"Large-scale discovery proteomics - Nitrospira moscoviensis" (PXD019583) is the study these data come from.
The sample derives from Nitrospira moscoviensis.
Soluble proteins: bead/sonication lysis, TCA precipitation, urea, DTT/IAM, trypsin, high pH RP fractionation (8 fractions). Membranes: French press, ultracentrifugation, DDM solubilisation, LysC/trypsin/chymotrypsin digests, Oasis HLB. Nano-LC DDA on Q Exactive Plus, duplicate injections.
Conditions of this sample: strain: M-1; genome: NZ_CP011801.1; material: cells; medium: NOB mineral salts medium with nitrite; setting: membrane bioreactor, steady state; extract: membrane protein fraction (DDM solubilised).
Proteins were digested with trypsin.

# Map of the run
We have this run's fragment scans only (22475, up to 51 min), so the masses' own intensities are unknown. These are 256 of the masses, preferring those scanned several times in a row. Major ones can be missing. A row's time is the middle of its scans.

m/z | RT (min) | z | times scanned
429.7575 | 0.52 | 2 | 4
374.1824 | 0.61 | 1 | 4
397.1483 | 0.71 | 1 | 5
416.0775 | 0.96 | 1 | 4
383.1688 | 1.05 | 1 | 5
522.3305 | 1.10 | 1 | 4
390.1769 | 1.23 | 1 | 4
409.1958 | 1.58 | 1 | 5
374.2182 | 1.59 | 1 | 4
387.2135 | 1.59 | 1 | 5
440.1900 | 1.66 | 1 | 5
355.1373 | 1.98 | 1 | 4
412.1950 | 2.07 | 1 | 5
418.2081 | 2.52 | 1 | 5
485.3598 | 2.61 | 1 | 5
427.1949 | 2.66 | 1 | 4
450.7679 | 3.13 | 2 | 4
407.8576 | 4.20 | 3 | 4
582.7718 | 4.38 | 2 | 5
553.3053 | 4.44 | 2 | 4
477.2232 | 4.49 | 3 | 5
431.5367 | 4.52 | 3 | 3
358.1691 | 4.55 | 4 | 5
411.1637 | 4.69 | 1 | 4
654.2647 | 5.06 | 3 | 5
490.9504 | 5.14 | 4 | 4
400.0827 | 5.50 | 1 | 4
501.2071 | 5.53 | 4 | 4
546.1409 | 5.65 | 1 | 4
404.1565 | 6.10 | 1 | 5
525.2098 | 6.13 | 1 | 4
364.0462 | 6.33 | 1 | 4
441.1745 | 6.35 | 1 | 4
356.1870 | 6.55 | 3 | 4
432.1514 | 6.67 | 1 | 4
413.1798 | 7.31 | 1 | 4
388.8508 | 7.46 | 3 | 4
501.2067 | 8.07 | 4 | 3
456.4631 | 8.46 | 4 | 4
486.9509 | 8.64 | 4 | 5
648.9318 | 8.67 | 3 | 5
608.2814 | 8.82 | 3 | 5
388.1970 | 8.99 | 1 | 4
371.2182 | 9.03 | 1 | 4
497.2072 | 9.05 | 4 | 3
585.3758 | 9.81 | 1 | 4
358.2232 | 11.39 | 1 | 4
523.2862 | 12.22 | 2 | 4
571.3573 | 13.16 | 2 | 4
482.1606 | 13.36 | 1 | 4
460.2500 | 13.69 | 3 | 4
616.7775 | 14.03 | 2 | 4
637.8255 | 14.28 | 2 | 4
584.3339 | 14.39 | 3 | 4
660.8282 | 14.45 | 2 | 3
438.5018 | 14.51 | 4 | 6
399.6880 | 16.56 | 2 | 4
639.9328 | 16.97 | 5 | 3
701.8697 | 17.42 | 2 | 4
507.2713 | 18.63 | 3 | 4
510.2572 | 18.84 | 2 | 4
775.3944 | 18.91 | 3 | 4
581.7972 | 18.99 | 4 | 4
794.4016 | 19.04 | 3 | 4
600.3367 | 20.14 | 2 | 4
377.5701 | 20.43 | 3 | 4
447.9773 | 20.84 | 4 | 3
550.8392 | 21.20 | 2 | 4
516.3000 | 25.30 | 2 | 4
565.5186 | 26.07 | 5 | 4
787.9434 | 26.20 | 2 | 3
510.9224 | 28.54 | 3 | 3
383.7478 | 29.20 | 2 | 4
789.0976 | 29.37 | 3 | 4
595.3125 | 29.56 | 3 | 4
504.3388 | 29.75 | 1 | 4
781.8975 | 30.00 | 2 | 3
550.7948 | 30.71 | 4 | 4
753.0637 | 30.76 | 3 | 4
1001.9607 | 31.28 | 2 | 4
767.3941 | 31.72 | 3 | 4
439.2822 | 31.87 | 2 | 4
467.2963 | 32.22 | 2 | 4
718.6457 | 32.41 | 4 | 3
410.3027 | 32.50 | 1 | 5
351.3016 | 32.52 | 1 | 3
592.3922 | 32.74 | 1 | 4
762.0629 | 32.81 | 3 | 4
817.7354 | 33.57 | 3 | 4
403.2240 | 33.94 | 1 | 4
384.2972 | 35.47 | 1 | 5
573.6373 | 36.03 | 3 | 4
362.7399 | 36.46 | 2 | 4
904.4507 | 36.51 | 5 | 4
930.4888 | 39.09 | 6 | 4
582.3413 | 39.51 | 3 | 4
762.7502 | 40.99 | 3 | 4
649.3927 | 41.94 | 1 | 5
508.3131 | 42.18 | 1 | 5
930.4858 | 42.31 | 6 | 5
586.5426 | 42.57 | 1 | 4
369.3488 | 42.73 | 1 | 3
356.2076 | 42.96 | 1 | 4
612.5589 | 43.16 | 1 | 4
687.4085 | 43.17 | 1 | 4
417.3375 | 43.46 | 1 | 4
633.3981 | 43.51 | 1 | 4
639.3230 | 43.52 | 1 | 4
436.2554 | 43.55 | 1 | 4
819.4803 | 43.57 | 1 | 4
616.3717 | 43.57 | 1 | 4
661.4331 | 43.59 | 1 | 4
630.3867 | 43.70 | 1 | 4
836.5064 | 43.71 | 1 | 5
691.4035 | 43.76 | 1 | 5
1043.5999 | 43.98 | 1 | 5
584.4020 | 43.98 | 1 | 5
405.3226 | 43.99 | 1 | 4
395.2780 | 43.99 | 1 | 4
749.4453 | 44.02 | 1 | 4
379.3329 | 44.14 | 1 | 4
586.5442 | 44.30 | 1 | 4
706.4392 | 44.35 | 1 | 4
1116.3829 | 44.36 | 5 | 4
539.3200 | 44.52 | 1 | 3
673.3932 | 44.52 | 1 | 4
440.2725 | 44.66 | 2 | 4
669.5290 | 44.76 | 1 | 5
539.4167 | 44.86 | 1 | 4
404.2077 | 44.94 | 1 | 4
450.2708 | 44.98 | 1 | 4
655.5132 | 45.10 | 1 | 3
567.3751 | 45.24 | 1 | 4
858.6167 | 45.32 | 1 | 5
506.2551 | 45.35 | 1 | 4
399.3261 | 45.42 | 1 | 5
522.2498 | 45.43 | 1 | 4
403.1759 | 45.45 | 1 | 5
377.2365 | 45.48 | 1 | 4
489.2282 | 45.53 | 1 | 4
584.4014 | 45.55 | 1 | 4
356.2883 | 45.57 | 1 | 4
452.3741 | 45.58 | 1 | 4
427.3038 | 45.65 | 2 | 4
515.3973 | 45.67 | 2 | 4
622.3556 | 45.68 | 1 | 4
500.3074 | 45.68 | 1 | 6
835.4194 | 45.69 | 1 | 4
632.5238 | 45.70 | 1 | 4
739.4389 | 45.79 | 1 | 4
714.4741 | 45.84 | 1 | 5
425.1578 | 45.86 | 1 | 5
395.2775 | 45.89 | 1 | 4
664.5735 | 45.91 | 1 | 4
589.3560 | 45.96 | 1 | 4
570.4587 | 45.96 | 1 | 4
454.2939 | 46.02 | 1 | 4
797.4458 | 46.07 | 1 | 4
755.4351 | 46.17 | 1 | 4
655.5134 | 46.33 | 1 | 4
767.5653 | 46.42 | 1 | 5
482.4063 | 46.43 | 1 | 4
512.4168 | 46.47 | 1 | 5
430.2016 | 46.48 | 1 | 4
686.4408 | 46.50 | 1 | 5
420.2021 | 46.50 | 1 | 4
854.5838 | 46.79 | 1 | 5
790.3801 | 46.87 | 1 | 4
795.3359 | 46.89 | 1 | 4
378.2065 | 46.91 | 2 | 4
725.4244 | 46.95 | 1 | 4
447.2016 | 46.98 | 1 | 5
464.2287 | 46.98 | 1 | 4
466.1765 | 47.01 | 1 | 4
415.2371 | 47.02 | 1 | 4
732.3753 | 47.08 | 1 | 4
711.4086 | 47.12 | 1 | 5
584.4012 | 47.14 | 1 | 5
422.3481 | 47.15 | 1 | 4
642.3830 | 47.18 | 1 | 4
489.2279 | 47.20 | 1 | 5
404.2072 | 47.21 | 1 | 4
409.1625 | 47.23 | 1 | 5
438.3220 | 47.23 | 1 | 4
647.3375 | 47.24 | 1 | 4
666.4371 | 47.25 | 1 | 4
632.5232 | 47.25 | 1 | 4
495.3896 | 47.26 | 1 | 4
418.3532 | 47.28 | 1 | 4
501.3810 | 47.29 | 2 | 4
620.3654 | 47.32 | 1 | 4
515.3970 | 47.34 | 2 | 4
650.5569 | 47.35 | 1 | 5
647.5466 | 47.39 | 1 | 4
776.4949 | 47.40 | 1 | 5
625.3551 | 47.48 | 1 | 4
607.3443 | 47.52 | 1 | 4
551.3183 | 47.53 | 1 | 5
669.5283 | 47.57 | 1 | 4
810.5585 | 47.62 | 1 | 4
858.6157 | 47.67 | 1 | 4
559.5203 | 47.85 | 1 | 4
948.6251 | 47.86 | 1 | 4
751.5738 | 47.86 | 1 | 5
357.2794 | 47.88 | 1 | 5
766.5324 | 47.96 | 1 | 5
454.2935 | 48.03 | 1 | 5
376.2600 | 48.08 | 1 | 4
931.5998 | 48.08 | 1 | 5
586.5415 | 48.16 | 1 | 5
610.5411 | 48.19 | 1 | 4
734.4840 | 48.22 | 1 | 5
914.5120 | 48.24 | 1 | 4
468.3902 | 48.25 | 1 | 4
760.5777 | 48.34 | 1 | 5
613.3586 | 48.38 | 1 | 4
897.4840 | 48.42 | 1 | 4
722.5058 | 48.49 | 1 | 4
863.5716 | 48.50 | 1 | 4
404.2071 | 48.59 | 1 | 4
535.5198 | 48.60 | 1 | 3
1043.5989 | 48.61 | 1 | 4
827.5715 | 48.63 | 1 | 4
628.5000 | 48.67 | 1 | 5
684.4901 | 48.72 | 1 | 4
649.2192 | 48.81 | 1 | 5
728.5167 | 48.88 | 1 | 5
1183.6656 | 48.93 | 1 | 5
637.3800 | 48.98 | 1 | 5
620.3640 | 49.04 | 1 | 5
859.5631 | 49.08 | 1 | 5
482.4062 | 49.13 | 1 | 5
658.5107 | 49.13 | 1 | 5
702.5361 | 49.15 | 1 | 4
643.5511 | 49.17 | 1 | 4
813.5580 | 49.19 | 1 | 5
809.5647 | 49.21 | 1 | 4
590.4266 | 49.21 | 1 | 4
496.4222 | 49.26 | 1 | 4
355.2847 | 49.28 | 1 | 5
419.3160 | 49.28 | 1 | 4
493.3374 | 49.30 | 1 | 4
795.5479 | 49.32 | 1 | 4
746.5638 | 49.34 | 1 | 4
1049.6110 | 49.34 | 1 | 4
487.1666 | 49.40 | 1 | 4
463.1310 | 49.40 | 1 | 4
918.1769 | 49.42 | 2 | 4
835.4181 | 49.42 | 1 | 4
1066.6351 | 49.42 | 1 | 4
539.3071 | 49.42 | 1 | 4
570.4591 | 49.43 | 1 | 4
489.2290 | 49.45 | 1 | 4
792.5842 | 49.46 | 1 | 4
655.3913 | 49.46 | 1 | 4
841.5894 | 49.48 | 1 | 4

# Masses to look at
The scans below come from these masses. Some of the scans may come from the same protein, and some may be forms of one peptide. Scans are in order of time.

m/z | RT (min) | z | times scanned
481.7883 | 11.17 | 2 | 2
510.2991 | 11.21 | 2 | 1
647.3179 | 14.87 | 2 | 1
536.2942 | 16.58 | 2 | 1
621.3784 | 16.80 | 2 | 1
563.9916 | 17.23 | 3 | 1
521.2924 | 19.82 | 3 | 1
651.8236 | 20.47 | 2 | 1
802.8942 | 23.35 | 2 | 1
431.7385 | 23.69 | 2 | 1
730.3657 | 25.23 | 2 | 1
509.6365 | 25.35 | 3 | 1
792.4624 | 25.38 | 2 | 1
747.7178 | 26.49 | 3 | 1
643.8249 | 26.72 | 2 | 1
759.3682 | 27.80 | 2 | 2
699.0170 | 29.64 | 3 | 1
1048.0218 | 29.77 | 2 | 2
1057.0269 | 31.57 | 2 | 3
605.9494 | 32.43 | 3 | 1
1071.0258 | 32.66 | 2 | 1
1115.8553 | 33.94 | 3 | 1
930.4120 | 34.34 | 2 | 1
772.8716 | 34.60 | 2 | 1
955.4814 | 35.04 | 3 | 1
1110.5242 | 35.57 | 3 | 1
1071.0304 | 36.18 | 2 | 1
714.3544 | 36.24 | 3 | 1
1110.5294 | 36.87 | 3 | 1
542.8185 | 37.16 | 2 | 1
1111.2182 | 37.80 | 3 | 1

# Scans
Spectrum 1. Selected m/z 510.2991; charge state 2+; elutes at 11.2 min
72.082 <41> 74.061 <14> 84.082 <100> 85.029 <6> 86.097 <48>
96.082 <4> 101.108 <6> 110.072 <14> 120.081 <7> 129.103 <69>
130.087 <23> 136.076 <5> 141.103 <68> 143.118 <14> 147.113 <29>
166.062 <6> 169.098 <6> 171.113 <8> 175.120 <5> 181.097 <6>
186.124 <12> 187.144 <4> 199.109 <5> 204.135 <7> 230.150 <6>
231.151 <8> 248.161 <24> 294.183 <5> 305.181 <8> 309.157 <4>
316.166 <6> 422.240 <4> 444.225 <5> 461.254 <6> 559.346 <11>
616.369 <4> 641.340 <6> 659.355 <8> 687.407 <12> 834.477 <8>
Annotation: {"147.113": "y1", "248.161": "y2", "559.346": "y5", "687.407": "y7", "834.477": "y8", "461.254": "b4", "659.355": "b6", "129.103": "y1-H2O", "130.087": "y1-NH3", "230.150": "y2-H2O", "316.166": "b2-NH3", "444.225": "b4-NH3", "641.340": "b6-H2O", "74.061": "imm T", "84.082": "imm K-NH3", "86.097": "imm L/I", "101.108": "imm K", "120.081": "imm F"}
Peptide call: K[Carbamidomethyl]FGAPTITK [60%] or [Carbamidomethyl]-KFGAPTITK [25%]
Localization is not certain.
From: Chaperonin GroEL (groEL, A0A0K2G9S5)

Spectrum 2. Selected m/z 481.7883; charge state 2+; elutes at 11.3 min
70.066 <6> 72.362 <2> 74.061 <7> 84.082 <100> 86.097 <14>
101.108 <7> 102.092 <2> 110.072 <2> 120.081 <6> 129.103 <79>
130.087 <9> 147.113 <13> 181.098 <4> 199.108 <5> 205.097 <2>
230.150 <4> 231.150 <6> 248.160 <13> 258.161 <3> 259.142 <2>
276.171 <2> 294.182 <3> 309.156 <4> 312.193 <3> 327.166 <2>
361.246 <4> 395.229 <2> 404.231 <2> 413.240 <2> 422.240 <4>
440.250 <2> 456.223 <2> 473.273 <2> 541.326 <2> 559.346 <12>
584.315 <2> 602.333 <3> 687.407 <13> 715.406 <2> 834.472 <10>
Annotation: {"147.113": "y1", "248.160": "y2", "361.246": "y3", "559.346": "y5", "687.407": "y7", "834.472": "y8", "276.171": "b2", "404.231": "b4", "602.333": "b6", "715.406": "b7", "129.103": "y1-H2O", "130.087": "y1-NH3", "230.150": "y2-H2O", "258.161": "b2-H2O", "259.142": "b2-NH3", "584.315": "b6-H2O", "101.108": "a1", "473.273": "precursor-NH3^2", "294.182": "internal PTI-H2O", "312.193": "internal PTI", "327.166": "internal GAPT", "413.240": "internal PTIT", "70.066": "imm P", "74.061": "imm T", "84.082": "imm K-NH3", "86.097": "imm L/I", "120.081": "imm F"}
Peptide call: KFGAPTITK [99%]
From: Chaperonin GroEL (groEL, A0A0K2G9S5)

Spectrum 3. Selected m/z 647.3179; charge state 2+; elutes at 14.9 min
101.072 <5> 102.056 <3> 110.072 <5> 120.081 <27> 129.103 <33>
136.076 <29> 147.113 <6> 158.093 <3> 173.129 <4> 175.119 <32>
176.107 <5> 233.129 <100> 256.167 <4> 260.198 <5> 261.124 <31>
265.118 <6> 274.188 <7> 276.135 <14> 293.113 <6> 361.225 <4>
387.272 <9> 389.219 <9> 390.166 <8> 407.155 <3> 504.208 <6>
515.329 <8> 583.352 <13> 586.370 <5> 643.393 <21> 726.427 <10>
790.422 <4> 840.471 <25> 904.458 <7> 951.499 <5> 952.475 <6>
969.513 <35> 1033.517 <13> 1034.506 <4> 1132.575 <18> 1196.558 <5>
Annotation: {"175.119": "y1", "274.188": "y2", "387.272": "y3", "515.329": "y4", "586.370": "y5", "643.393": "y6", "790.422": "y7", "904.458": "y8", "1033.517": "y9", "1196.558": "y10", "261.124": "b2", "390.166": "b3", "504.208": "b4", "158.093": "y1-NH3", "726.427": "y7-CH4SO", "840.471": "y8-CH4SO", "969.513": "y9-CH4SO", "1132.575": "y10-CH4SO", "233.129": "a2", "265.118": "internal YE-CO", "293.113": "internal YE", "407.155": "internal YEN", "101.072": "imm Q", "102.056": "imm E", "136.076": "imm Y"}
Peptide call: PYENM[Oxidation]GAQLVR [99%]
From: Chaperonin GroEL (groEL, A0A0K2G9S5)

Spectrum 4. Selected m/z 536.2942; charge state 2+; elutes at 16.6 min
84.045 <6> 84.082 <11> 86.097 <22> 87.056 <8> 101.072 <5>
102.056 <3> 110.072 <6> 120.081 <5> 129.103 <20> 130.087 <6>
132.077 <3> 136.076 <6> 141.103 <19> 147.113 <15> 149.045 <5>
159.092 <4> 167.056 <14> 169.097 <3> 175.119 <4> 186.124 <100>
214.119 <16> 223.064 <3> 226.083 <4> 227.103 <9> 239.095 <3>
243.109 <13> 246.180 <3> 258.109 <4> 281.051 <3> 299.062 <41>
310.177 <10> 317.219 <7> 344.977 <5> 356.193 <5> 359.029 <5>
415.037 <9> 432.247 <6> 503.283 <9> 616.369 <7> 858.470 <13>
Annotation: {"147.113": "y1", "246.180": "y2", "317.219": "y3", "432.247": "y4", "503.283": "y5", "616.369": "y6", "858.470": "y8", "214.119": "b2", "129.103": "y1-H2O", "130.087": "y1-NH3", "87.056": "a1", "186.124": "a2", "243.109": "internal NQ", "258.109": "internal ADA", "356.193": "internal NQL", "84.045": "imm Q-NH3", "84.082": "imm K-NH3", "86.097": "imm L/I", "101.072": "imm Q"}
Peptide call: [Carbamidomethyl]-GVNQLADAVK [70%] or something else [30%]
From: Chaperonin GroEL (groEL, A0A0K2G9S5), if the peptide is right

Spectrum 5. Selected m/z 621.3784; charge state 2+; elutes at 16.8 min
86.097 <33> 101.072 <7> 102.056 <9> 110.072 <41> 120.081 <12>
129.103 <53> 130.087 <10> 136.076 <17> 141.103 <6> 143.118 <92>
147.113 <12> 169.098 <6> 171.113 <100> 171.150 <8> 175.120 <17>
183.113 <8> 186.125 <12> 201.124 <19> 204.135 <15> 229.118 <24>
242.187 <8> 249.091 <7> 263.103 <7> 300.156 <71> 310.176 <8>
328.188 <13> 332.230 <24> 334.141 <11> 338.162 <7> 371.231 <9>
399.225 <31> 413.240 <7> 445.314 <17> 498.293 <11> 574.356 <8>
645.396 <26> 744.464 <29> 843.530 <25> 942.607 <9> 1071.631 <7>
Annotation: {"147.113": "y1", "332.230": "y2", "445.314": "y3", "574.356": "y4", "645.396": "y5", "744.464": "y6", "843.530": "y7", "942.607": "y8", "171.113": "b2", "300.156": "b3", "399.225": "b4", "498.293": "b5", "129.103": "y1-H2O", "130.087": "y1-NH3", "143.118": "a2", "371.231": "a4", "201.124": "internal VE-CO", "229.118": "internal VE", "310.176": "internal VEV-H2O", "328.188": "internal VEV", "413.240": "internal VAEL", "86.097": "imm L/I", "102.056": "imm E"}
Peptide call: AVEVVVAELK[Carbamidomethyl]K [75%] or something else [25%]
From: Chaperonin GroEL (groEL, A0A0K2G9S5), if the peptide is right

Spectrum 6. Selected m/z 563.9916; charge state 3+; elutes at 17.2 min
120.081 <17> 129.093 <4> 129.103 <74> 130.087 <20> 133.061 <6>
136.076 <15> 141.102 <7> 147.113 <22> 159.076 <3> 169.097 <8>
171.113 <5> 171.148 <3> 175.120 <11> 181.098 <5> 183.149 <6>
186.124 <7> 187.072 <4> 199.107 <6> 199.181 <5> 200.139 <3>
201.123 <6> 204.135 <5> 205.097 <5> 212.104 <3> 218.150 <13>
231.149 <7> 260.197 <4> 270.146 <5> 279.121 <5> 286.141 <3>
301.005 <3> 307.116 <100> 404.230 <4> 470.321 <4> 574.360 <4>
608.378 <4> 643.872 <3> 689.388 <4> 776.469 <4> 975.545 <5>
Annotation: {"147.113": "y1", "218.150": "y2", "574.360": "y6", "689.388": "y7", "975.545": "y9", "643.872": "y12^2", "404.230": "b4", "129.103": "y1-H2O", "130.087": "y1-NH3", "200.139": "y2-H2O", "201.123": "y2-NH3", "270.146": "internal APT", "120.081": "imm F"}
Peptide call: KFGAPTITK[Carbamidomethyl]DGVTVAK [40%] or something else [60%]
From: Chaperonin GroEL (groEL, A0A0K2G9S5), if the peptide is right

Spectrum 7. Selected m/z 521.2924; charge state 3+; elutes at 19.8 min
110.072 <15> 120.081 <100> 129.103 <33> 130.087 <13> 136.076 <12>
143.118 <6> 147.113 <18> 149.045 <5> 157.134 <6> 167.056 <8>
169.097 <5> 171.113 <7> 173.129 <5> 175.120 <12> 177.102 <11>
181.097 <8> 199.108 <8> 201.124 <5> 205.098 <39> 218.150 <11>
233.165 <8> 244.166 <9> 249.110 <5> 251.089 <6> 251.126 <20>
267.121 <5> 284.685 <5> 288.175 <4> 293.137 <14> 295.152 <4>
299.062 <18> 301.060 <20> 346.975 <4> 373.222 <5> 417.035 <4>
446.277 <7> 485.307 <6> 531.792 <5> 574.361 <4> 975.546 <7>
Annotation: {"147.113": "y1", "218.150": "y2", "574.361": "y6", "975.546": "y9", "205.098": "b2", "129.103": "y1-H2O", "130.087": "y1-NH3", "201.124": "y2-NH3", "177.102": "a2", "143.118": "internal VA-CO", "169.097": "internal AP", "171.113": "internal VA", "181.097": "internal PT-H2O", "199.108": "internal PT", "120.081": "imm F"}
Peptide call: FGAPTITK[Carbamidomethyl]DGVTVAK [30%] or FGAPTITKD[Carbamidomethyl]GVTVAK [10%] or something else [60%]
Localization is not certain.
From: Chaperonin GroEL (groEL, A0A0K2G9S5), if the peptide is right

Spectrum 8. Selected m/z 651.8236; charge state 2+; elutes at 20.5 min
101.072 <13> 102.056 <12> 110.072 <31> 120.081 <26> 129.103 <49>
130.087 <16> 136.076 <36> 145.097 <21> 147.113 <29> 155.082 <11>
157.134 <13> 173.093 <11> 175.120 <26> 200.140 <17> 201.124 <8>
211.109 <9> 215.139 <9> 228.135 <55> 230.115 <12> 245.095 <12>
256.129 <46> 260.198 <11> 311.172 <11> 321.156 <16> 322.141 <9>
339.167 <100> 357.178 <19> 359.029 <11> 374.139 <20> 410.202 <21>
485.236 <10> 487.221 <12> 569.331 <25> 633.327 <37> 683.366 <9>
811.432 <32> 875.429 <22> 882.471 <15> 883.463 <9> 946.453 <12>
Annotation: {"147.113": "y1", "260.198": "y2", "633.327": "y5", "875.429": "y8", "256.129": "b2", "357.178": "b3", "485.236": "b5", "129.103": "y1-H2O", "130.087": "y1-NH3", "569.331": "y5-CH4SO", "811.432": "y8-CH4SO", "882.471": "y9-CH4SO", "339.167": "b3-H2O", "410.202": "b4-H2O", "228.135": "a2", "145.097": "internal TA-CO", "155.082": "internal TA-H2O", "173.093": "internal TA", "215.139": "internal IT", "230.115": "internal TAG", "245.095": "internal PM[Oxidation]", "374.139": "internal PM[Oxidation]E", "487.221": "internal PM[Oxidation]EI", "102.056": "imm E"}
Peptide call: [Formyl]-NITAGANPM[Oxidation]EIK [85%] or something else [15%]
From: Chaperonin GroEL (groEL, A0A0K2G9S5)

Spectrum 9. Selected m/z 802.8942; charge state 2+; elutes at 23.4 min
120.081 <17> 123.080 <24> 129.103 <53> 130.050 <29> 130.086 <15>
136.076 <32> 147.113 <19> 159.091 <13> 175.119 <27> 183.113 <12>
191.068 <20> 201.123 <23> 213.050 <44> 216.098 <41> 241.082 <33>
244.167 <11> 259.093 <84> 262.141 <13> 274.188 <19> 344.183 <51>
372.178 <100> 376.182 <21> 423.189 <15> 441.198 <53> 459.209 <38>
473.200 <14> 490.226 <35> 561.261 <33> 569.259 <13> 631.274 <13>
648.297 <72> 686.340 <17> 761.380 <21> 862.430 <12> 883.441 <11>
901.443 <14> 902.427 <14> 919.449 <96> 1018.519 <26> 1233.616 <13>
Annotation: {"147.113": "y1", "262.141": "y2", "376.182": "y3", "490.226": "y4", "561.261": "y5", "648.297": "y6", "761.380": "y7", "862.430": "y8", "919.449": "y9", "1018.519": "y10", "1233.616": "y12", "130.050": "b1", "259.093": "b2", "372.178": "b3", "459.209": "b4", "686.340": "b6", "129.103": "y1-H2O", "130.086": "y1-NH3", "473.200": "y4-NH3", "631.274": "y6-NH3", "901.443": "y9-H2O", "902.427": "y9-NH3", "241.082": "b2-H2O", "441.198": "b4-H2O", "569.259": "b5-H2O", "344.183": "a3", "183.113": "internal IS-H2O", "201.123": "internal IS", "216.098": "internal SQ"}
Peptide call: [Formyl]-TEISQVGTISANNDK [90%]
From: Chaperonin GroEL (groEL, A0A0K2G9S5)

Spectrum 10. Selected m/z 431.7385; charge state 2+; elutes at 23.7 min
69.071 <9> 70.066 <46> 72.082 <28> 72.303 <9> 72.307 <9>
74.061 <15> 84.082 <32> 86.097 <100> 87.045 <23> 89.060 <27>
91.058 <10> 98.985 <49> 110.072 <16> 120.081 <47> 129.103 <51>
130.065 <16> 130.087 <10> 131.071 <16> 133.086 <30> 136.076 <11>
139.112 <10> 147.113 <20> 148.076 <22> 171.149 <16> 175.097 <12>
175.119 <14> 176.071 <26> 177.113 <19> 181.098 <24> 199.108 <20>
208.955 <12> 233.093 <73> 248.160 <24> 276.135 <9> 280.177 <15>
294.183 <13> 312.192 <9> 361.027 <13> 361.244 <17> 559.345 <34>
Against scan 2, this peptide measures about 100.10 Da lighter. Recurring here: that scan's y1, y2, y3 and y5. Shifted by that mass: that scan's b2 to 176.071 (b1 here).
Annotation: {"147.113": "y1", "248.160": "y2", "361.244": "y3", "559.345": "y5", "280.177": "y5^2", "176.071": "b1", "233.093": "b2", "129.103": "y1-H2O", "130.087": "y1-NH3", "148.076": "a1", "276.135": "a3", "181.098": "internal PT-H2O", "199.108": "internal PT", "294.183": "internal PTI-H2O", "312.192": "internal PTI", "70.066": "imm P", "74.061": "imm T", "84.082": "imm K-NH3", "86.097": "imm L/I", "120.081": "imm F"}
Peptide call: [Formyl]-FGAPTITK [85%] or something else [15%]
From: Chaperonin GroEL (groEL, A0A0K2G9S5)

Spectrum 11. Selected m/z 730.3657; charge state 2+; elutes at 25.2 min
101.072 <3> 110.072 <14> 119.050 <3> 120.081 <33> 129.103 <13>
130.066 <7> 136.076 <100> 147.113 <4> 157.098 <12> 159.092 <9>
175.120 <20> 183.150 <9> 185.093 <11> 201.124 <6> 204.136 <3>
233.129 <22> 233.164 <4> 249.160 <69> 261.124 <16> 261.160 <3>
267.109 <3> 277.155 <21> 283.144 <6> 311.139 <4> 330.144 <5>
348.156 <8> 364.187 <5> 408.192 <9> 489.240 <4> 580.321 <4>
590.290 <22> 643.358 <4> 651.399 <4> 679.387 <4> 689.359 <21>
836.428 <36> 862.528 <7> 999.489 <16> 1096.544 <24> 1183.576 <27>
Annotation: {"175.120": "y1", "489.240": "y4", "590.290": "y5", "689.359": "y6", "836.428": "y7", "999.489": "y8", "1096.544": "y9", "1183.576": "y10", "277.155": "b2", "364.187": "b3", "249.160": "a2", "157.098": "internal SP-CO", "185.093": "internal SP", "201.124": "internal IS", "233.129": "internal PY-CO", "261.124": "internal PY", "283.144": "internal YF-CO", "311.139": "internal YF", "330.144": "internal SPY-H2O", "348.156": "internal SPY", "408.192": "internal PYF", "120.081": "imm F", "136.076": "imm Y"}
Peptide call: YISPYFVTNAER [99%]
From: Chaperonin GroEL (groEL, A0A0K2G9S5)

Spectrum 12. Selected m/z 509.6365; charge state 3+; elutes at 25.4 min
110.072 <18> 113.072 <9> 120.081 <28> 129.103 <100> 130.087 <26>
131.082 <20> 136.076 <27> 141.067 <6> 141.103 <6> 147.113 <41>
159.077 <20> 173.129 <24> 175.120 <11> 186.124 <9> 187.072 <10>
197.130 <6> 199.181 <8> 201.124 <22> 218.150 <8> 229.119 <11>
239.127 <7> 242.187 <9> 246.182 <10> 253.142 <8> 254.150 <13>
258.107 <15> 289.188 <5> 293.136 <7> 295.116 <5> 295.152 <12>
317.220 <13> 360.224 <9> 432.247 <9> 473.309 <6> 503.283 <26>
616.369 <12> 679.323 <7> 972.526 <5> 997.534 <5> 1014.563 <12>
Annotation: {"147.113": "y1", "246.182": "y2", "317.220": "y3", "432.247": "y4", "503.283": "y5", "616.369": "y6", "1014.563": "y10", "159.077": "b2", "129.103": "y1-H2O", "130.087": "y1-NH3", "997.534": "y10-NH3", "141.067": "b2-H2O", "254.150": "b3-H2O", "131.082": "a2", "258.107": "internal ADA"}
Peptide call: ASILKGVNQLADAVK [99%]
From: Chaperonin GroEL (groEL, A0A0K2G9S5)

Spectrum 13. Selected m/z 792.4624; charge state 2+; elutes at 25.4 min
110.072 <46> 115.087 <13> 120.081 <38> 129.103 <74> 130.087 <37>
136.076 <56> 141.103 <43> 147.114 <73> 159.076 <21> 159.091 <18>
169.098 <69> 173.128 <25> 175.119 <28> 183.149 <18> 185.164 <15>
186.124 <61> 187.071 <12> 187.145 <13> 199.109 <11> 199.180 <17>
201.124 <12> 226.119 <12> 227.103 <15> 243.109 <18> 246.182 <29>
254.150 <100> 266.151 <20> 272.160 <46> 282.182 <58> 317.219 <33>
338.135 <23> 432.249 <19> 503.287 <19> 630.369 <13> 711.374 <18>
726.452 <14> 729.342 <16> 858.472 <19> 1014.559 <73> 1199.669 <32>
Compared with scan 12, this peptide measures about 57.02 Da heavier. The peaks in common include scan 12's b2, y1, y2, y3, y4, y5 and y10.
Annotation: {"147.114": "y1", "246.182": "y2", "317.219": "y3", "432.249": "y4", "503.287": "y5", "858.472": "y8", "1014.559": "y10", "1199.669": "y11", "159.076": "b2", "272.160": "b3", "726.452": "b7", "129.103": "y1-H2O", "130.087": "y1-NH3", "254.150": "b3-H2O", "173.128": "internal SI-CO", "187.071": "internal AD", "201.124": "internal SI", "243.109": "internal NQ"}
Peptide call: ASILK[Carbamidomethyl]GVNQLADAVK [75%] or something else [25%]
From: Chaperonin GroEL (groEL, A0A0K2G9S5), if the peptide is right

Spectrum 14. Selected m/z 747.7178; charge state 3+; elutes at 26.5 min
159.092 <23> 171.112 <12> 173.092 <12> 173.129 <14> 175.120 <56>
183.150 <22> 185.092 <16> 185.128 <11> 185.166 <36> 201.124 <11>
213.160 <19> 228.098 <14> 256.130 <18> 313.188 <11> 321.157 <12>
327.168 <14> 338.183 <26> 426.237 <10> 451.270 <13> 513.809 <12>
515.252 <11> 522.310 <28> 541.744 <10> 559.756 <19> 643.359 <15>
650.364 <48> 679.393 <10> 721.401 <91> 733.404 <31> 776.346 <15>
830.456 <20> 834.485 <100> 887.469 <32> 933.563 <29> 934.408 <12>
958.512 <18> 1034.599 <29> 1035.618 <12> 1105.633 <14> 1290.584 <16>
Annotation: {"175.120": "y1", "338.183": "y2", "451.270": "y3", "522.310": "y4", "650.364": "y5", "721.401": "y6", "834.485": "y7", "933.563": "y8", "1034.599": "y9", "1105.633": "y10", "733.404": "y14^2", "159.092": "b3^2", "776.346": "b8", "934.408": "b10", "321.157": "y2-NH3", "515.252": "b5-H2O", "559.756": "b12-H2O^2", "1290.584": "b14-H2O", "173.092": "internal TA", "173.129": "internal TV-CO", "185.128": "internal LA", "185.166": "internal VL-CO", "201.124": "internal TV", "213.160": "internal VL", "313.188": "internal LAQ"}
Peptide call: KTSDTAGDGTTTATVLAQAIYR [99%]
From: Chaperonin GroEL (groEL, A0A0K2G9S5)

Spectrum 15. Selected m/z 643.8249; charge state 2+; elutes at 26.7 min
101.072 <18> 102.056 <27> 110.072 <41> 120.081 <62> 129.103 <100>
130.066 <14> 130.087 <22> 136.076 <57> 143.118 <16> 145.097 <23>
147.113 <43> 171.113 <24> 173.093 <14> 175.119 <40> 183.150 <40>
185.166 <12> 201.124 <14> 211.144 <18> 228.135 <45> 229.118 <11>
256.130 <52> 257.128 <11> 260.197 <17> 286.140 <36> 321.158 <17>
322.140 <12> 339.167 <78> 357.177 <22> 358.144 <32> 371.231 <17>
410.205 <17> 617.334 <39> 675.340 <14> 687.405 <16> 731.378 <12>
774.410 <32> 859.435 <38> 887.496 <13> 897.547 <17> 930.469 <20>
Relative to scan 8, this peptide measures about 16.00 Da lighter. Recurring here: scan 8's b2, b3, y1 and y2. Shifted by that mass: scan 8's y5 to 617.334, y8 to 859.435.
Annotation: {"147.113": "y1", "260.197": "y2", "617.334": "y5", "731.378": "y6", "859.435": "y8", "930.469": "y9", "256.130": "b2", "357.177": "b3", "129.103": "y1-H2O", "130.087": "y1-NH3", "371.231": "y3-H2O", "339.167": "b3-H2O", "410.205": "b4-H2O", "228.135": "a2", "358.144": "internal PME", "102.056": "imm E"}
Peptide call: [Formyl]-NITAGANPMEIK [90%]
From: Chaperonin GroEL (groEL, A0A0K2G9S5)

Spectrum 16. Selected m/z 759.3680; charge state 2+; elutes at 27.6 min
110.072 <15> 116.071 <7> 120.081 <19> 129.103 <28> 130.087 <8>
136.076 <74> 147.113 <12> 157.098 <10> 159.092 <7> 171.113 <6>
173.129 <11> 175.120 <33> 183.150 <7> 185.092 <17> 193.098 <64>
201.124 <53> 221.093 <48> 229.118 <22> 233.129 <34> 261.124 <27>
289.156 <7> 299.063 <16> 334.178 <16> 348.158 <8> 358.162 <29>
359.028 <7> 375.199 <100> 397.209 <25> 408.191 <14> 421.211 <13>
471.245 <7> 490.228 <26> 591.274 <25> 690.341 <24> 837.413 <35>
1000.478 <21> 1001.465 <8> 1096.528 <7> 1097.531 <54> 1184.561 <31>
Annotation: {"175.120": "y1", "375.199": "y3", "490.228": "y4", "591.274": "y5", "690.341": "y6", "837.413": "y7", "1000.478": "y8", "1097.531": "y9", "1184.561": "y10", "221.093": "b2", "334.178": "b3", "421.211": "b4", "193.098": "a2", "157.098": "internal SP-CO", "173.129": "internal IS-CO", "185.092": "internal SP", "201.124": "internal IS", "233.129": "internal PY-CO", "261.124": "internal PY", "348.158": "internal SPY", "408.191": "internal PYF", "120.081": "imm F", "136.076": "imm Y"}
Peptide call: GYISPYFVTN[Deamidated]AER [99%]
From: Chaperonin GroEL (groEL, A0A0K2G9S5)

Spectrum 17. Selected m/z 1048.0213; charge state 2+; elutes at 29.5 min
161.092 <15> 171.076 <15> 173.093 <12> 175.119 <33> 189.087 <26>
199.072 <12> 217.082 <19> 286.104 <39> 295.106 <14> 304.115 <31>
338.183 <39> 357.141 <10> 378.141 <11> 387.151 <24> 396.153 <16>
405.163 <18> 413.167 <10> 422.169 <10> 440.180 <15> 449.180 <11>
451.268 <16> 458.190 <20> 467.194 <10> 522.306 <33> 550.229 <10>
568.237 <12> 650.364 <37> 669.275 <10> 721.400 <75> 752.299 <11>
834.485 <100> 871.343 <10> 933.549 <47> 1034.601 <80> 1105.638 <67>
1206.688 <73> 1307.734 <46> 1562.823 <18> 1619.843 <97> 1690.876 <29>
Compared with scan 14, the neutral mass is about 146.10 Da lighter. The peaks in common include that scan's y3, y4, y5, y6, y7, y8, y9 and y10.
Annotation: {"175.119": "y1", "338.183": "y2", "451.268": "y3", "522.306": "y4", "650.364": "y5", "721.400": "y6", "834.485": "y7", "933.549": "y8", "1034.601": "y9", "1105.638": "y10", "1206.688": "y11", "1307.734": "y12", "1562.823": "y15", "1619.843": "y16", "1690.876": "y17", "189.087": "b2", "304.115": "b3", "405.163": "b4", "171.076": "b2-H2O", "286.104": "b3-H2O", "387.151": "b4-H2O", "458.190": "b5-H2O", "871.343": "b10-H2O", "161.092": "a2", "173.093": "internal TA", "199.072": "internal DT-H2O", "217.082": "internal DT", "357.141": "internal D[Dehydrated]GTT"}
Peptide call: TSDTAGD[Dehydrated]GTTTATVLAQAIYR [75%] or TSDTAGDGT[Dehydrated]TTATVLAQAIYR [15%]
Localization is not certain.
From: Chaperonin GroEL (groEL, A0A0K2G9S5)

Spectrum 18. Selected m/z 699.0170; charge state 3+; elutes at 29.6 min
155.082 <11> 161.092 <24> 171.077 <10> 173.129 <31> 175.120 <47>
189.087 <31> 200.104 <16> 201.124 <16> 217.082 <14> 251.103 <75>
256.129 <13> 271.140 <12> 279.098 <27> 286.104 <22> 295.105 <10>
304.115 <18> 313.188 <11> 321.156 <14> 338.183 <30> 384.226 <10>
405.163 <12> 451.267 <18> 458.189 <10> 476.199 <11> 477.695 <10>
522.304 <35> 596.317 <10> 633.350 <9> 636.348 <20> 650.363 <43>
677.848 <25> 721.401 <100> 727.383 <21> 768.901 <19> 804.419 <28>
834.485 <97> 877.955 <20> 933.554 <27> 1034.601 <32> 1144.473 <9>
Annotation: -
Peptide call: not identified

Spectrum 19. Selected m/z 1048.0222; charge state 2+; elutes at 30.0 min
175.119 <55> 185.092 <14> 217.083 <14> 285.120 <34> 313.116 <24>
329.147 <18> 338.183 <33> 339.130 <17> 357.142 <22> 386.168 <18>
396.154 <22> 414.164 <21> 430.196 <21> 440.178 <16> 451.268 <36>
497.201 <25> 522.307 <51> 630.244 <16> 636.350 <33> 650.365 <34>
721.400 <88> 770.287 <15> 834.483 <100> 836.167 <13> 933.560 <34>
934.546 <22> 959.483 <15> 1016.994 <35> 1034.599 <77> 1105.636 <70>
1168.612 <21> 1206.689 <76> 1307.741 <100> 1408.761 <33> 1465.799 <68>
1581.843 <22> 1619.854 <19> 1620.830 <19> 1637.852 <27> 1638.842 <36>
Relative to scan 14, this peptide measures about 146.10 Da lighter. Shared peaks include that scan's y3, y4, y5, y6, y7, y8, y9 and y10. Moved by the same mass: that scan's b8 to 630.244 (b7 here).
Annotation: {"175.119": "y1", "338.183": "y2", "451.268": "y3", "522.307": "y4", "650.365": "y5", "721.400": "y6", "834.483": "y7", "933.560": "y8", "1034.599": "y9", "1105.636": "y10", "1206.689": "y11", "1307.741": "y12", "1408.761": "y13", "1465.799": "y14", "1637.852": "y16", "630.244": "b7", "1619.854": "y16-H2O", "1620.830": "y16-NH3", "440.178": "b5-H2O", "497.201": "b6-H2O", "770.287": "b9-H2O", "357.142": "internal SD[Dehydrated]TA", "1638.842": "y16 iso1"}
Peptide call: TSD[Dehydrated]TAGDGTTTATVLAQAIYR [60%] or T[Dehydrated]SDTAGDGTTTATVLAQAIYR [10%] or TSDT[Dehydrated]AGDGTTTATVLAQAIYR [10%] or TS[Dehydrated]DTAGDGTTTATVLAQAIYR [5%]
Localization is not certain.
From: Chaperonin GroEL (groEL, A0A0K2G9S5)

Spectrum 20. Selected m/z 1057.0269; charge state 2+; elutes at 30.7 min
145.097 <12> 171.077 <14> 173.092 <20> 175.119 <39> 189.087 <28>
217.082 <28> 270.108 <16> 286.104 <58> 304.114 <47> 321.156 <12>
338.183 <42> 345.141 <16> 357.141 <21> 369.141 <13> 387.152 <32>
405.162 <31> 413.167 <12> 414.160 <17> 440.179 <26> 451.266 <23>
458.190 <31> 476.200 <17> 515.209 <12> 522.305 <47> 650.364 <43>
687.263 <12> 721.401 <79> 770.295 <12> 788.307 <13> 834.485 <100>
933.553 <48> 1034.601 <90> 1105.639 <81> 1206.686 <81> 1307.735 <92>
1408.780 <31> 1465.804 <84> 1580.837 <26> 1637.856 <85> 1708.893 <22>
Compared with scan 14, this peptide measures about 128.09 Da lighter. Recurring here: scan 14's y3, y4, y5, y6, y7, y8, y9 and y10.
Annotation: {"175.119": "y1", "338.183": "y2", "451.266": "y3", "522.305": "y4", "650.364": "y5", "721.401": "y6", "834.485": "y7", "933.553": "y8", "1034.601": "y9", "1105.639": "y10", "1206.686": "y11", "1307.735": "y12", "1408.780": "y13", "1465.804": "y14", "1580.837": "y15", "1637.856": "y16", "1708.893": "y17", "189.087": "b2", "304.114": "b3", "405.162": "b4", "476.200": "b5", "321.156": "y2-NH3", "171.077": "b2-H2O", "286.104": "b3-H2O", "387.152": "b4-H2O", "458.190": "b5-H2O", "515.209": "b6-H2O", "687.263": "b8-H2O", "788.307": "b9-H2O", "145.097": "internal TA-CO", "173.092": "internal TA", "217.082": "internal DT", "345.141": "internal DTAG"}
Peptide call: TSDTAGDGTTTATVLAQAIYR [99%]
From: Chaperonin GroEL (groEL, A0A0K2G9S5)

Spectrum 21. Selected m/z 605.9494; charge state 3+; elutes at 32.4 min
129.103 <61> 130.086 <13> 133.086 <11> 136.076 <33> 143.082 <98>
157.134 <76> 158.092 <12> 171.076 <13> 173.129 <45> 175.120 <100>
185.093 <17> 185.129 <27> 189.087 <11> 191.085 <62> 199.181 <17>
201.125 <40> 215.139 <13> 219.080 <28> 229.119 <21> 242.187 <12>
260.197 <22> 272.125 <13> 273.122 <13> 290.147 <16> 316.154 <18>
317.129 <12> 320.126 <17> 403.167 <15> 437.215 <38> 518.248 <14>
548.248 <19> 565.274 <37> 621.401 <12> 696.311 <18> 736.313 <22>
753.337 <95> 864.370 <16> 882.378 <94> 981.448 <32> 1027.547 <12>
Annotation: {"175.120": "y1", "290.147": "y2", "437.215": "y3", "565.274": "y4", "696.311": "y5", "753.337": "y6", "882.378": "y7", "981.448": "y8", "219.080": "b2", "320.126": "b3", "736.313": "b7", "158.092": "y1-NH3", "273.122": "y2-NH3", "548.248": "y4-NH3", "864.370": "y7-H2O", "403.167": "b4-H2O", "191.085": "a2", "171.076": "internal TS-H2O", "173.129": "internal SL-CO", "189.087": "internal TS", "201.125": "internal SL", "229.119": "internal LD", "316.154": "internal SLD", "317.129": "internal GMQ"}
Peptide call: SMTTSLDVVEGMQFDR [99%]
From: Chaperonin GroEL (groEL, A0A0K2G9S5)

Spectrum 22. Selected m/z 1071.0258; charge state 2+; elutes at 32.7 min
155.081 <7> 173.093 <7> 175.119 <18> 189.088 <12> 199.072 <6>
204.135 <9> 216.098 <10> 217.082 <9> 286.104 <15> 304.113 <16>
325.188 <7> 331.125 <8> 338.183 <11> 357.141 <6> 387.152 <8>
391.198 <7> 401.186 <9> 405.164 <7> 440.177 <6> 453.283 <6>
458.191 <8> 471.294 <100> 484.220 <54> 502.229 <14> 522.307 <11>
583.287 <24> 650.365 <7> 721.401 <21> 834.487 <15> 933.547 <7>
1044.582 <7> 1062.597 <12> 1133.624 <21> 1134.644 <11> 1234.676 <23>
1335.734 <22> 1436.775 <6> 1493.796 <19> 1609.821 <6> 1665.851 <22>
Relative to scan 20, this peptide measures about 28.00 Da heavier. The peaks in common include that scan's b4, y1, y2, y4, y5, y6, y7 and y8. Shifted by that mass: that scan's y9 to 1062.597, y10 to 1133.624, y11 to 1234.676, y12 to 1335.734, y13 to 1436.775.
Annotation: {"175.119": "y1", "338.183": "y2", "522.307": "y4", "650.365": "y5", "721.401": "y6", "834.487": "y7", "933.547": "y8", "1062.597": "y9", "1133.624": "y10", "1234.676": "y11", "1335.734": "y12", "1436.775": "y13", "1493.796": "y14", "1665.851": "y16", "189.088": "b2", "304.113": "b3", "405.164": "b4", "1044.582": "y9-H2O", "286.104": "b3-H2O", "387.152": "b4-H2O", "458.191": "b5-H2O", "155.081": "internal TA-H2O", "173.093": "internal TA", "199.072": "internal DT-H2O", "217.082": "internal DT", "331.125": "internal GDGT"}
Peptide call: TSDTAGDGTTTAT[Formyl]VLAQAIYR [90%]
From: Chaperonin GroEL (groEL, A0A0K2G9S5)

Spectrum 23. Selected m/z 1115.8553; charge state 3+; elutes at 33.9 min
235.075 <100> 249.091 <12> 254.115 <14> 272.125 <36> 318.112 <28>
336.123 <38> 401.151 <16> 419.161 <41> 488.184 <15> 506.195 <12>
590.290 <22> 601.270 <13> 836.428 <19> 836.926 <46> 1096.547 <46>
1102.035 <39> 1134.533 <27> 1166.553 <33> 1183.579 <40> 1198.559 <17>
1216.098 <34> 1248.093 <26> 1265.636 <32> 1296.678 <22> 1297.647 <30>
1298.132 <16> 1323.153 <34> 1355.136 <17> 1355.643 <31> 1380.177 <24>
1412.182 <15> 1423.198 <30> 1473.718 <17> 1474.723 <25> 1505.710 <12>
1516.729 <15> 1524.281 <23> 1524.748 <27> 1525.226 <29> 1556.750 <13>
Compared with scan 11, this peptide measures about 1885.83 Da heavier. The peaks in common include that scan's y5, y7, y9 and y10.
Annotation: {"590.290": "y5", "836.428": "y7", "1096.547": "y9", "1183.579": "y10", "1516.729": "y13", "836.926": "y14^2", "1198.559": "y20^2", "1248.093": "y21^2", "1355.136": "y23^2", "1505.710": "y26^2", "235.075": "b2", "336.123": "b3", "1166.553": "y10-NH3", "1216.098": "y21-CH4SO^2", "1473.718": "y26-CH4SO^2", "272.125": "b3-CH4SO", "318.112": "b3-H2O", "419.161": "b4-H2O", "506.195": "b5-H2O", "249.091": "internal M[Oxidation]T", "1355.643": "y23^2 iso1"}
Peptide call: SM[Oxidation]TTSLDVVEGM[Oxidation]QFDRGYISPYFVTNAER [90%]
From: Chaperonin GroEL (groEL, A0A0K2G9S5)

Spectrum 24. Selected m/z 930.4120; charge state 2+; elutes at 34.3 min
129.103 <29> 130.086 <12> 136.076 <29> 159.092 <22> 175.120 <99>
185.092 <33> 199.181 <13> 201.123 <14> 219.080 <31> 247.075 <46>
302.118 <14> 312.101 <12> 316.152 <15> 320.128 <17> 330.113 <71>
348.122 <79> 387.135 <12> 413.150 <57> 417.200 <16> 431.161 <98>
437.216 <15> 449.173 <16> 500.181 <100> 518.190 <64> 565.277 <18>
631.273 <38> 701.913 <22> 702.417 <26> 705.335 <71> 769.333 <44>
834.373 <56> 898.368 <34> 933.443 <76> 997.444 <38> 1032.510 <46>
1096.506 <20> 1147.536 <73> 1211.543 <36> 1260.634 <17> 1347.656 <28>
Against scan 21, the neutral mass is about 43.98 Da heavier. Shared peaks include scan 21's y1, y3 and y4.
Annotation: {"175.120": "y1", "437.216": "y3", "565.277": "y4", "769.333": "y6", "898.368": "y7", "997.444": "y8", "1096.506": "y9", "1211.543": "y10", "247.075": "b2", "348.122": "b3", "449.173": "b4", "705.335": "y6-CH4SO", "834.373": "y7-CH4SO", "933.443": "y8-CH4SO", "1032.510": "y9-CH4SO", "1147.536": "y10-CH4SO", "1260.634": "y11-CH4SO", "1347.656": "y12-CH4SO", "330.113": "b3-H2O", "431.161": "b4-H2O", "518.190": "b5-H2O", "631.273": "b6-H2O", "219.080": "a2", "320.128": "a3", "201.123": "internal SL", "316.152": "internal SLD", "417.200": "internal TSLD"}
Peptide call: [Formyl]-SMTTSLDVVEGM[Oxidation]QFDR [90%]
From: Chaperonin GroEL (groEL, A0A0K2G9S5)

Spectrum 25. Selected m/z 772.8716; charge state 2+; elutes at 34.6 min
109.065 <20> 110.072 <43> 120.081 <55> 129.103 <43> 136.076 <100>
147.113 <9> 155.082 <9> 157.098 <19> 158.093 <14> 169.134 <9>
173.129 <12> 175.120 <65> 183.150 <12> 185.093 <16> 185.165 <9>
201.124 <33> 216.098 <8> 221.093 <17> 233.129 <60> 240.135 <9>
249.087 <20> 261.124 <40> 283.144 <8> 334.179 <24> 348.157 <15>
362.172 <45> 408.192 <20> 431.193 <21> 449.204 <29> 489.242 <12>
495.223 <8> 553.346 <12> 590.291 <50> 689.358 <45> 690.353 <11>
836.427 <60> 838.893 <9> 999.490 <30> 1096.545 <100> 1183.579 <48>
Against scan 11, this peptide measures about 85.01 Da heavier. Recurring here: that scan's y1, y4, y5, y6, y7, y8, y9 and y10. Shifted by that mass: that scan's b2 to 362.172 (b3 here), b3 to 449.204 (b4 here).
Annotation: {"175.120": "y1", "489.242": "y4", "590.291": "y5", "689.358": "y6", "836.427": "y7", "999.490": "y8", "1096.545": "y9", "1183.579": "y10", "249.087": "b2", "362.172": "b3", "449.204": "b4", "158.093": "y1-NH3", "431.193": "b4-H2O", "221.093": "a2", "334.179": "a3", "157.098": "internal SP-CO", "173.129": "internal IS-CO", "185.093": "internal SP", "201.124": "internal IS", "216.098": "internal TN", "233.129": "internal PY-CO", "261.124": "internal PY", "348.157": "internal SPY", "408.192": "internal PYF", "495.223": "internal SPYF", "120.081": "imm F", "136.076": "imm Y"}
Peptide call: [Formyl]-GYISPYFVTNAER [85%] or something else [15%]
From: Chaperonin GroEL (groEL, A0A0K2G9S5)

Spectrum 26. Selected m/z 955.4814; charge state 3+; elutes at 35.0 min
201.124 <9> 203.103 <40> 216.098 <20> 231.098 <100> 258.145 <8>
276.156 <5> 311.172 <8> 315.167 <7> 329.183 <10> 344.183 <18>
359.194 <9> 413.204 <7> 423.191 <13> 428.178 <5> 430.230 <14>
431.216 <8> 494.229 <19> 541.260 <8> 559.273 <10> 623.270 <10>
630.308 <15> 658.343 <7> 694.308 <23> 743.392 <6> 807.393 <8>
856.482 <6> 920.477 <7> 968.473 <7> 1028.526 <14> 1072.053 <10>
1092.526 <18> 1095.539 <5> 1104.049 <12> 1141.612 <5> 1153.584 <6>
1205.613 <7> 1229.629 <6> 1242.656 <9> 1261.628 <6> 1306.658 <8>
Annotation: {"276.156": "y2", "423.191": "y3", "494.229": "y4", "623.270": "y5", "694.308": "y6", "807.393": "y7", "920.477": "y8", "1092.526": "y10", "1205.613": "y11", "1306.658": "y12", "968.473": "y18^2", "1104.049": "y21^2", "1153.584": "y22^2", "231.098": "b2", "344.183": "b3", "431.216": "b4", "559.273": "b5", "658.343": "b6", "258.145": "y2-H2O", "359.194": "y3-CH4SO", "430.230": "y4-CH4SO", "630.308": "y6-CH4SO", "743.392": "y7-CH4SO", "856.482": "y8-CH4SO", "1028.526": "y10-CH4SO", "1141.612": "y11-CH4SO", "1242.656": "y12-CH4SO", "1072.053": "y21-CH4SO^2", "1095.539": "y21-NH3^2", "413.204": "b4-H2O", "541.260": "b5-H2O", "203.103": "a2", "201.124": "internal IS", "216.098": "internal SQ", "311.172": "internal ISQ-H2O", "315.167": "internal SQV", "329.183": "internal ISQ"}
Peptide call: TEISQVGTISANNDKTIGDLIAEAM[Oxidation]EK [99%]
From: Chaperonin GroEL (groEL, A0A0K2G9S5)

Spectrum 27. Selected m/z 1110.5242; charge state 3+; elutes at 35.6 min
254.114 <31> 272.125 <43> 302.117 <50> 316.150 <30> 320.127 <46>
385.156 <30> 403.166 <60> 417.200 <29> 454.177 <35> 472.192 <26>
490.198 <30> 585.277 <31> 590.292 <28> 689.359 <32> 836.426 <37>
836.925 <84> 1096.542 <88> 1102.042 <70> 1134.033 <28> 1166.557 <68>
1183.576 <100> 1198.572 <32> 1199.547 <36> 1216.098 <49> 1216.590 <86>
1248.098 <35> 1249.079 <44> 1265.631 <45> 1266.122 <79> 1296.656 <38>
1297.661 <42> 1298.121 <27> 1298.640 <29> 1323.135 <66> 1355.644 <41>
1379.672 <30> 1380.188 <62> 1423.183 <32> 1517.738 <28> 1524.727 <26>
Relative to scan 23, this peptide measures about 15.99 Da lighter. Recurring here: that scan's y5, y7, y9, y10, y14^2 and y21^2. Shifted by that mass: scan 23's b3 to 320.127.
Annotation: {"590.292": "y5", "689.359": "y6", "836.426": "y7", "1096.542": "y9", "1183.576": "y10", "1296.656": "y11", "836.925": "y14^2", "1134.033": "y19^2", "1248.098": "y21^2", "320.127": "b3", "1166.557": "y10-NH3", "302.117": "b3-H2O", "403.166": "b4-H2O", "490.198": "b5-H2O", "316.150": "internal SLD", "417.200": "internal TSLD", "1297.661": "y11 iso1"}
Peptide call: SMTTSLDVVEGM[Oxidation]QFDRGYISPYFVTNAER [90%]
From: Chaperonin GroEL (groEL, A0A0K2G9S5)

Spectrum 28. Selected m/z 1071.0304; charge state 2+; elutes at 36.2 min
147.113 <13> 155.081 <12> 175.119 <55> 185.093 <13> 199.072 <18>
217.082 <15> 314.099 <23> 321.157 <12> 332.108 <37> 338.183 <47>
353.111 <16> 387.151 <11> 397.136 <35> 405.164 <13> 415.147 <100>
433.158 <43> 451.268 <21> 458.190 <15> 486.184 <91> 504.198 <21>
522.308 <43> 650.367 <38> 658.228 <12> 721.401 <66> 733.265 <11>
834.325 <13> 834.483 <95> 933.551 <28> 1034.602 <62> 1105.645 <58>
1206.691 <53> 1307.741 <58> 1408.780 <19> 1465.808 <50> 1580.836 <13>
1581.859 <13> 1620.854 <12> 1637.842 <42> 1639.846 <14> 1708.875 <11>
The same precursor as scan 22, but 4 min later. A modification may sit on another residue here, which would move the fragments between the two sites. Shared peaks include that scan's y1, y2, y4, y5, y6, y7 and y8.
Annotation: {"175.119": "y1", "338.183": "y2", "451.268": "y3", "522.308": "y4", "650.367": "y5", "721.401": "y6", "834.483": "y7", "933.551": "y8", "1034.602": "y9", "1105.645": "y10", "1206.691": "y11", "1307.741": "y12", "1408.780": "y13", "1465.808": "y14", "1580.836": "y15", "1637.842": "y16", "1708.875": "y17", "217.082": "b2", "332.108": "b3", "433.158": "b4", "504.198": "b5", "733.265": "b8", "834.325": "b9", "321.157": "y2-NH3", "199.072": "b2-H2O", "314.099": "b3-H2O", "415.147": "b4-H2O", "486.184": "b5-H2O", "658.228": "b7-H2O", "405.164": "a4"}
Peptide call: [Formyl]-TSDTAGDGTTTATVLAQAIYR [85%] or something else [15%]
From: Chaperonin GroEL (groEL, A0A0K2G9S5)

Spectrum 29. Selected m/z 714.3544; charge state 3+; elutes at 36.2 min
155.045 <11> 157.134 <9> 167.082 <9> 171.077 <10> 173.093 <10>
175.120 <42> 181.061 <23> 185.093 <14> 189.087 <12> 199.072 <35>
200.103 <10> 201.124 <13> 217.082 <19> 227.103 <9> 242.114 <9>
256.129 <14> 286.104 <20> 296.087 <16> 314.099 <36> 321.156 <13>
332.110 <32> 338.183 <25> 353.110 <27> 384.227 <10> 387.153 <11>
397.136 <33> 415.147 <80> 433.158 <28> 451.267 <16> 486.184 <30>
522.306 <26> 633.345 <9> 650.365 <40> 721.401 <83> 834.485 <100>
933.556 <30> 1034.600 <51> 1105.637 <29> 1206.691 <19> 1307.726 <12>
The same neutral mass as scan 22, in a different charge state, but 4 min later. A modification may sit on another residue here, which would move the fragments between the two sites. Recurring here: that scan's y1, y2, y4, y5, y6, y7 and y8.
Annotation: {"175.120": "y1", "338.183": "y2", "451.267": "y3", "522.306": "y4", "650.365": "y5", "721.401": "y6", "834.485": "y7", "933.556": "y8", "1034.600": "y9", "1105.637": "y10", "1206.691": "y11", "1307.726": "y12", "217.082": "b2", "332.110": "b3", "433.158": "b4", "321.156": "y2-NH3", "633.345": "y5-NH3", "199.072": "b2-H2O", "314.099": "b3-H2O", "415.147": "b4-H2O", "486.184": "b5-H2O", "189.087": "a2", "173.093": "internal TA", "200.103": "internal AQ", "201.124": "internal TV", "384.227": "internal LAQA"}
Peptide call: [Formyl]-TSDTAGDGTTTATVLAQAIYR [85%] or something else [15%]
From: Chaperonin GroEL (groEL, A0A0K2G9S5)

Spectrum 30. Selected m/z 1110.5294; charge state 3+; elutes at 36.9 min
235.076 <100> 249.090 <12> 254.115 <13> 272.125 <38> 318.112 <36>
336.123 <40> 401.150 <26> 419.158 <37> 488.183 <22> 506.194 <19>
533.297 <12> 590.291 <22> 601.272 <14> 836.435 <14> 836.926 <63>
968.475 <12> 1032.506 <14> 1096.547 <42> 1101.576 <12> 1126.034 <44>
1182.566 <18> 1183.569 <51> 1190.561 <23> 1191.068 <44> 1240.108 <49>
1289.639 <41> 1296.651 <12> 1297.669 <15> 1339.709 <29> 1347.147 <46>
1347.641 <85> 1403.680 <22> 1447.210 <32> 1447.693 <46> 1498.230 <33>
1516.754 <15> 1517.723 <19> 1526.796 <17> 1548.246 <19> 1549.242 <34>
Same precursor as scan 27. A modification may sit on another residue here, which would move the fragments between the two sites. Recurring here: scan 27's y5, y7, y9, y10, y11 and y14^2.
Annotation: {"590.291": "y5", "836.435": "y7", "1096.547": "y9", "1183.569": "y10", "1296.651": "y11", "1516.754": "y13", "836.926": "y14^2", "1126.034": "y19^2", "1190.561": "y20^2", "1240.108": "y21^2", "1289.639": "y22^2", "1347.147": "y23^2", "1403.680": "y24^2", "1447.210": "y25^2", "1548.246": "y27^2", "1032.506": "y27^3", "235.076": "b2", "336.123": "b3", "272.125": "b3-CH4SO", "318.112": "b3-H2O", "419.158": "b4-H2O", "506.194": "b5-H2O", "249.090": "internal M[Oxidation]T", "1191.068": "y20^2 iso1", "1347.641": "y23^2 iso1"}
Peptide call: SM[Oxidation]TTSLDVVEGMQFDRGYISPYFVTNAER [90%]
From: Chaperonin GroEL (groEL, A0A0K2G9S5)

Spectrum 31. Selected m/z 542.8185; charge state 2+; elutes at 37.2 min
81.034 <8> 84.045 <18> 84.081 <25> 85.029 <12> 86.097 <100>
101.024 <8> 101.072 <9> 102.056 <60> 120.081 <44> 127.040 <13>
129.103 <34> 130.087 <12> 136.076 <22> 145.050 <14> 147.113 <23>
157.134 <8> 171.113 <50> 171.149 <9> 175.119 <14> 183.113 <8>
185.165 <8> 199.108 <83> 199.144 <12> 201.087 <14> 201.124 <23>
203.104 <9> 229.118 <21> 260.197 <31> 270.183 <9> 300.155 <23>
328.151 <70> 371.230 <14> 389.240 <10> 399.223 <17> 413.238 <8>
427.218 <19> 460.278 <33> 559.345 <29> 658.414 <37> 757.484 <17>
Annotation: {"147.113": "y1", "260.197": "y2", "389.240": "y3", "460.278": "y4", "559.345": "y5", "658.414": "y6", "757.484": "y7", "199.108": "b2", "328.151": "b3", "427.218": "b4", "129.103": "y1-H2O", "130.087": "y1-NH3", "371.230": "y3-H2O", "171.113": "a2", "300.155": "a3", "399.223": "a4", "171.149": "internal VV-CO", "199.144": "internal VV", "201.087": "internal AE", "201.124": "internal VE-CO", "229.118": "internal VE", "270.183": "internal VVA", "413.238": "internal VAEL", "84.045": "imm E-H2O", "84.081": "imm K-NH3", "86.097": "imm L/I", "102.056": "imm E"}
Peptide call: [Formyl]-AVEVVVAELK [85%] or something else [15%]
From: Chaperonin GroEL (groEL, A0A0K2G9S5)

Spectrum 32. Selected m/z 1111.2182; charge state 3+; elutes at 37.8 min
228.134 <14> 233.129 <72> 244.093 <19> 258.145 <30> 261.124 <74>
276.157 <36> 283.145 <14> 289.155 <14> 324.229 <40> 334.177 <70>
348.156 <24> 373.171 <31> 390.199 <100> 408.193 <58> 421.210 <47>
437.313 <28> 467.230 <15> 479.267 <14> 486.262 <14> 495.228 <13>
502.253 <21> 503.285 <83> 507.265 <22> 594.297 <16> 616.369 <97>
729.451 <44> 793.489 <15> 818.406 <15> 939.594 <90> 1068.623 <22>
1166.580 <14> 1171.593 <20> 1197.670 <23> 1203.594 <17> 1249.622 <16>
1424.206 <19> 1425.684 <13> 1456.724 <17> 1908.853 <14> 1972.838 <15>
Annotation: {"276.157": "y2", "390.199": "y3", "503.285": "y4", "616.369": "y5", "729.451": "y6", "939.594": "y8", "1068.623": "y9", "1197.670": "y10", "334.177": "b3", "421.210": "b4", "258.145": "y2-H2O", "373.171": "y3-NH3", "486.262": "y4-NH3", "228.134": "internal IN", "233.129": "internal PY-CO", "244.093": "internal NE", "261.124": "internal PY", "324.229": "internal PLI", "348.156": "internal SPY", "408.193": "internal PYF", "437.313": "internal PLIL", "495.228": "internal SPYF", "507.265": "internal PYFV"}
Peptide call: GYISPYFVTNAERM[Oxidation]EC[Carbamidomethyl]SLEEPLILINEK [90%]
From: Chaperonin GroEL (groEL, A0A0K2G9S5)

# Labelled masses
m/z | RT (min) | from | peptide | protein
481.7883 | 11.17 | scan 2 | KFGAPTITK | groEL
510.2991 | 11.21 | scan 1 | K[Carbamidomethyl]FGAPTITK (site uncertain) | groEL
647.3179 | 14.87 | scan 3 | PYENM[Oxidation]GAQLVR | groEL
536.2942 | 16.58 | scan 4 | [Carbamidomethyl]-GVNQLADAVK (uncertain) | groEL, if the peptide is right
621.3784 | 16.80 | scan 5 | AVEVVVAELK[Carbamidomethyl]K (uncertain) | groEL, if the peptide is right
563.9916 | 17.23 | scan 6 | KFGAPTITK[Carbamidomethyl]DGVTVAK (only a guess) | groEL, if the peptide is right
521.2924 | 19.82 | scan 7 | FGAPTITK[Carbamidomethyl]DGVTVAK (only a guess) | groEL, if the peptide is right
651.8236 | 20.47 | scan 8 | [Formyl]-NITAGANPM[Oxidation]EIK | groEL
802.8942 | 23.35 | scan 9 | [Formyl]-TEISQVGTISANNDK | groEL
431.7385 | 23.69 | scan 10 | [Formyl]-FGAPTITK | groEL
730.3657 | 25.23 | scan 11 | YISPYFVTNAER | groEL
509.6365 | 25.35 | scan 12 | ASILKGVNQLADAVK | groEL
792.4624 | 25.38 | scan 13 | ASILK[Carbamidomethyl]GVNQLADAVK (uncertain) | groEL, if the peptide is right
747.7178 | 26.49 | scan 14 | KTSDTAGDGTTTATVLAQAIYR | groEL
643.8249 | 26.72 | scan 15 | [Formyl]-NITAGANPMEIK | groEL
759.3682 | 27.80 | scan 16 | GYISPYFVTN[Deamidated]AER | groEL
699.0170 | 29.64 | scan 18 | unlabelled | -
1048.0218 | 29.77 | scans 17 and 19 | TSDTAGD[Dehydrated]GTTTATVLAQAIYR (site uncertain) | groEL
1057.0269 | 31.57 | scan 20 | TSDTAGDGTTTATVLAQAIYR | groEL
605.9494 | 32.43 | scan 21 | SMTTSLDVVEGMQFDR | groEL
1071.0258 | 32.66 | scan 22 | TSDTAGDGTTTAT[Formyl]VLAQAIYR | groEL
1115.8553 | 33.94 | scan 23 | SM[Oxidation]TTSLDVVEGM[Oxidation]QFDRGYISPYFVTNAER | groEL
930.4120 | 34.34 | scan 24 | [Formyl]-SMTTSLDVVEGM[Oxidation]QFDR | groEL
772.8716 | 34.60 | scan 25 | [Formyl]-GYISPYFVTNAER | groEL
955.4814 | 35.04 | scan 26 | TEISQVGTISANNDKTIGDLIAEAM[Oxidation]EK | groEL
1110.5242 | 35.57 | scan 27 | SMTTSLDVVEGM[Oxidation]QFDRGYISPYFVTNAER | groEL
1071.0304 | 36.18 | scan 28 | [Formyl]-TSDTAGDGTTTATVLAQAIYR | groEL
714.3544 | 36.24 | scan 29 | [Formyl]-TSDTAGDGTTTATVLAQAIYR | groEL
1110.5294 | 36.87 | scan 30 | SM[Oxidation]TTSLDVVEGMQFDRGYISPYFVTNAER | groEL
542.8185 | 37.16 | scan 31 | [Formyl]-AVEVVVAELK | groEL
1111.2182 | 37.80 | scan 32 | GYISPYFVTNAERM[Oxidation]EC[Carbamidomethyl]SLEEPLILINEK | groEL

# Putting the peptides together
- Scans 1, 2, 3, 8, 9, 10, 11, 12, 14, 15, 16, 17, 19, 20, 21, 22, 23, 24, 25, 26, 27, 28, 29, 30, 31 and 32: 15 peptides of Chaperonin GroEL (groEL, A0A0K2G9S5). These scans cover residues 13-27, 42-50, 64-74, 79-100, 105-116, 122-131, 141-167 and 181-224 of its 545 residues. Scans 4, 5, 6, 7 and 13 may belong here too.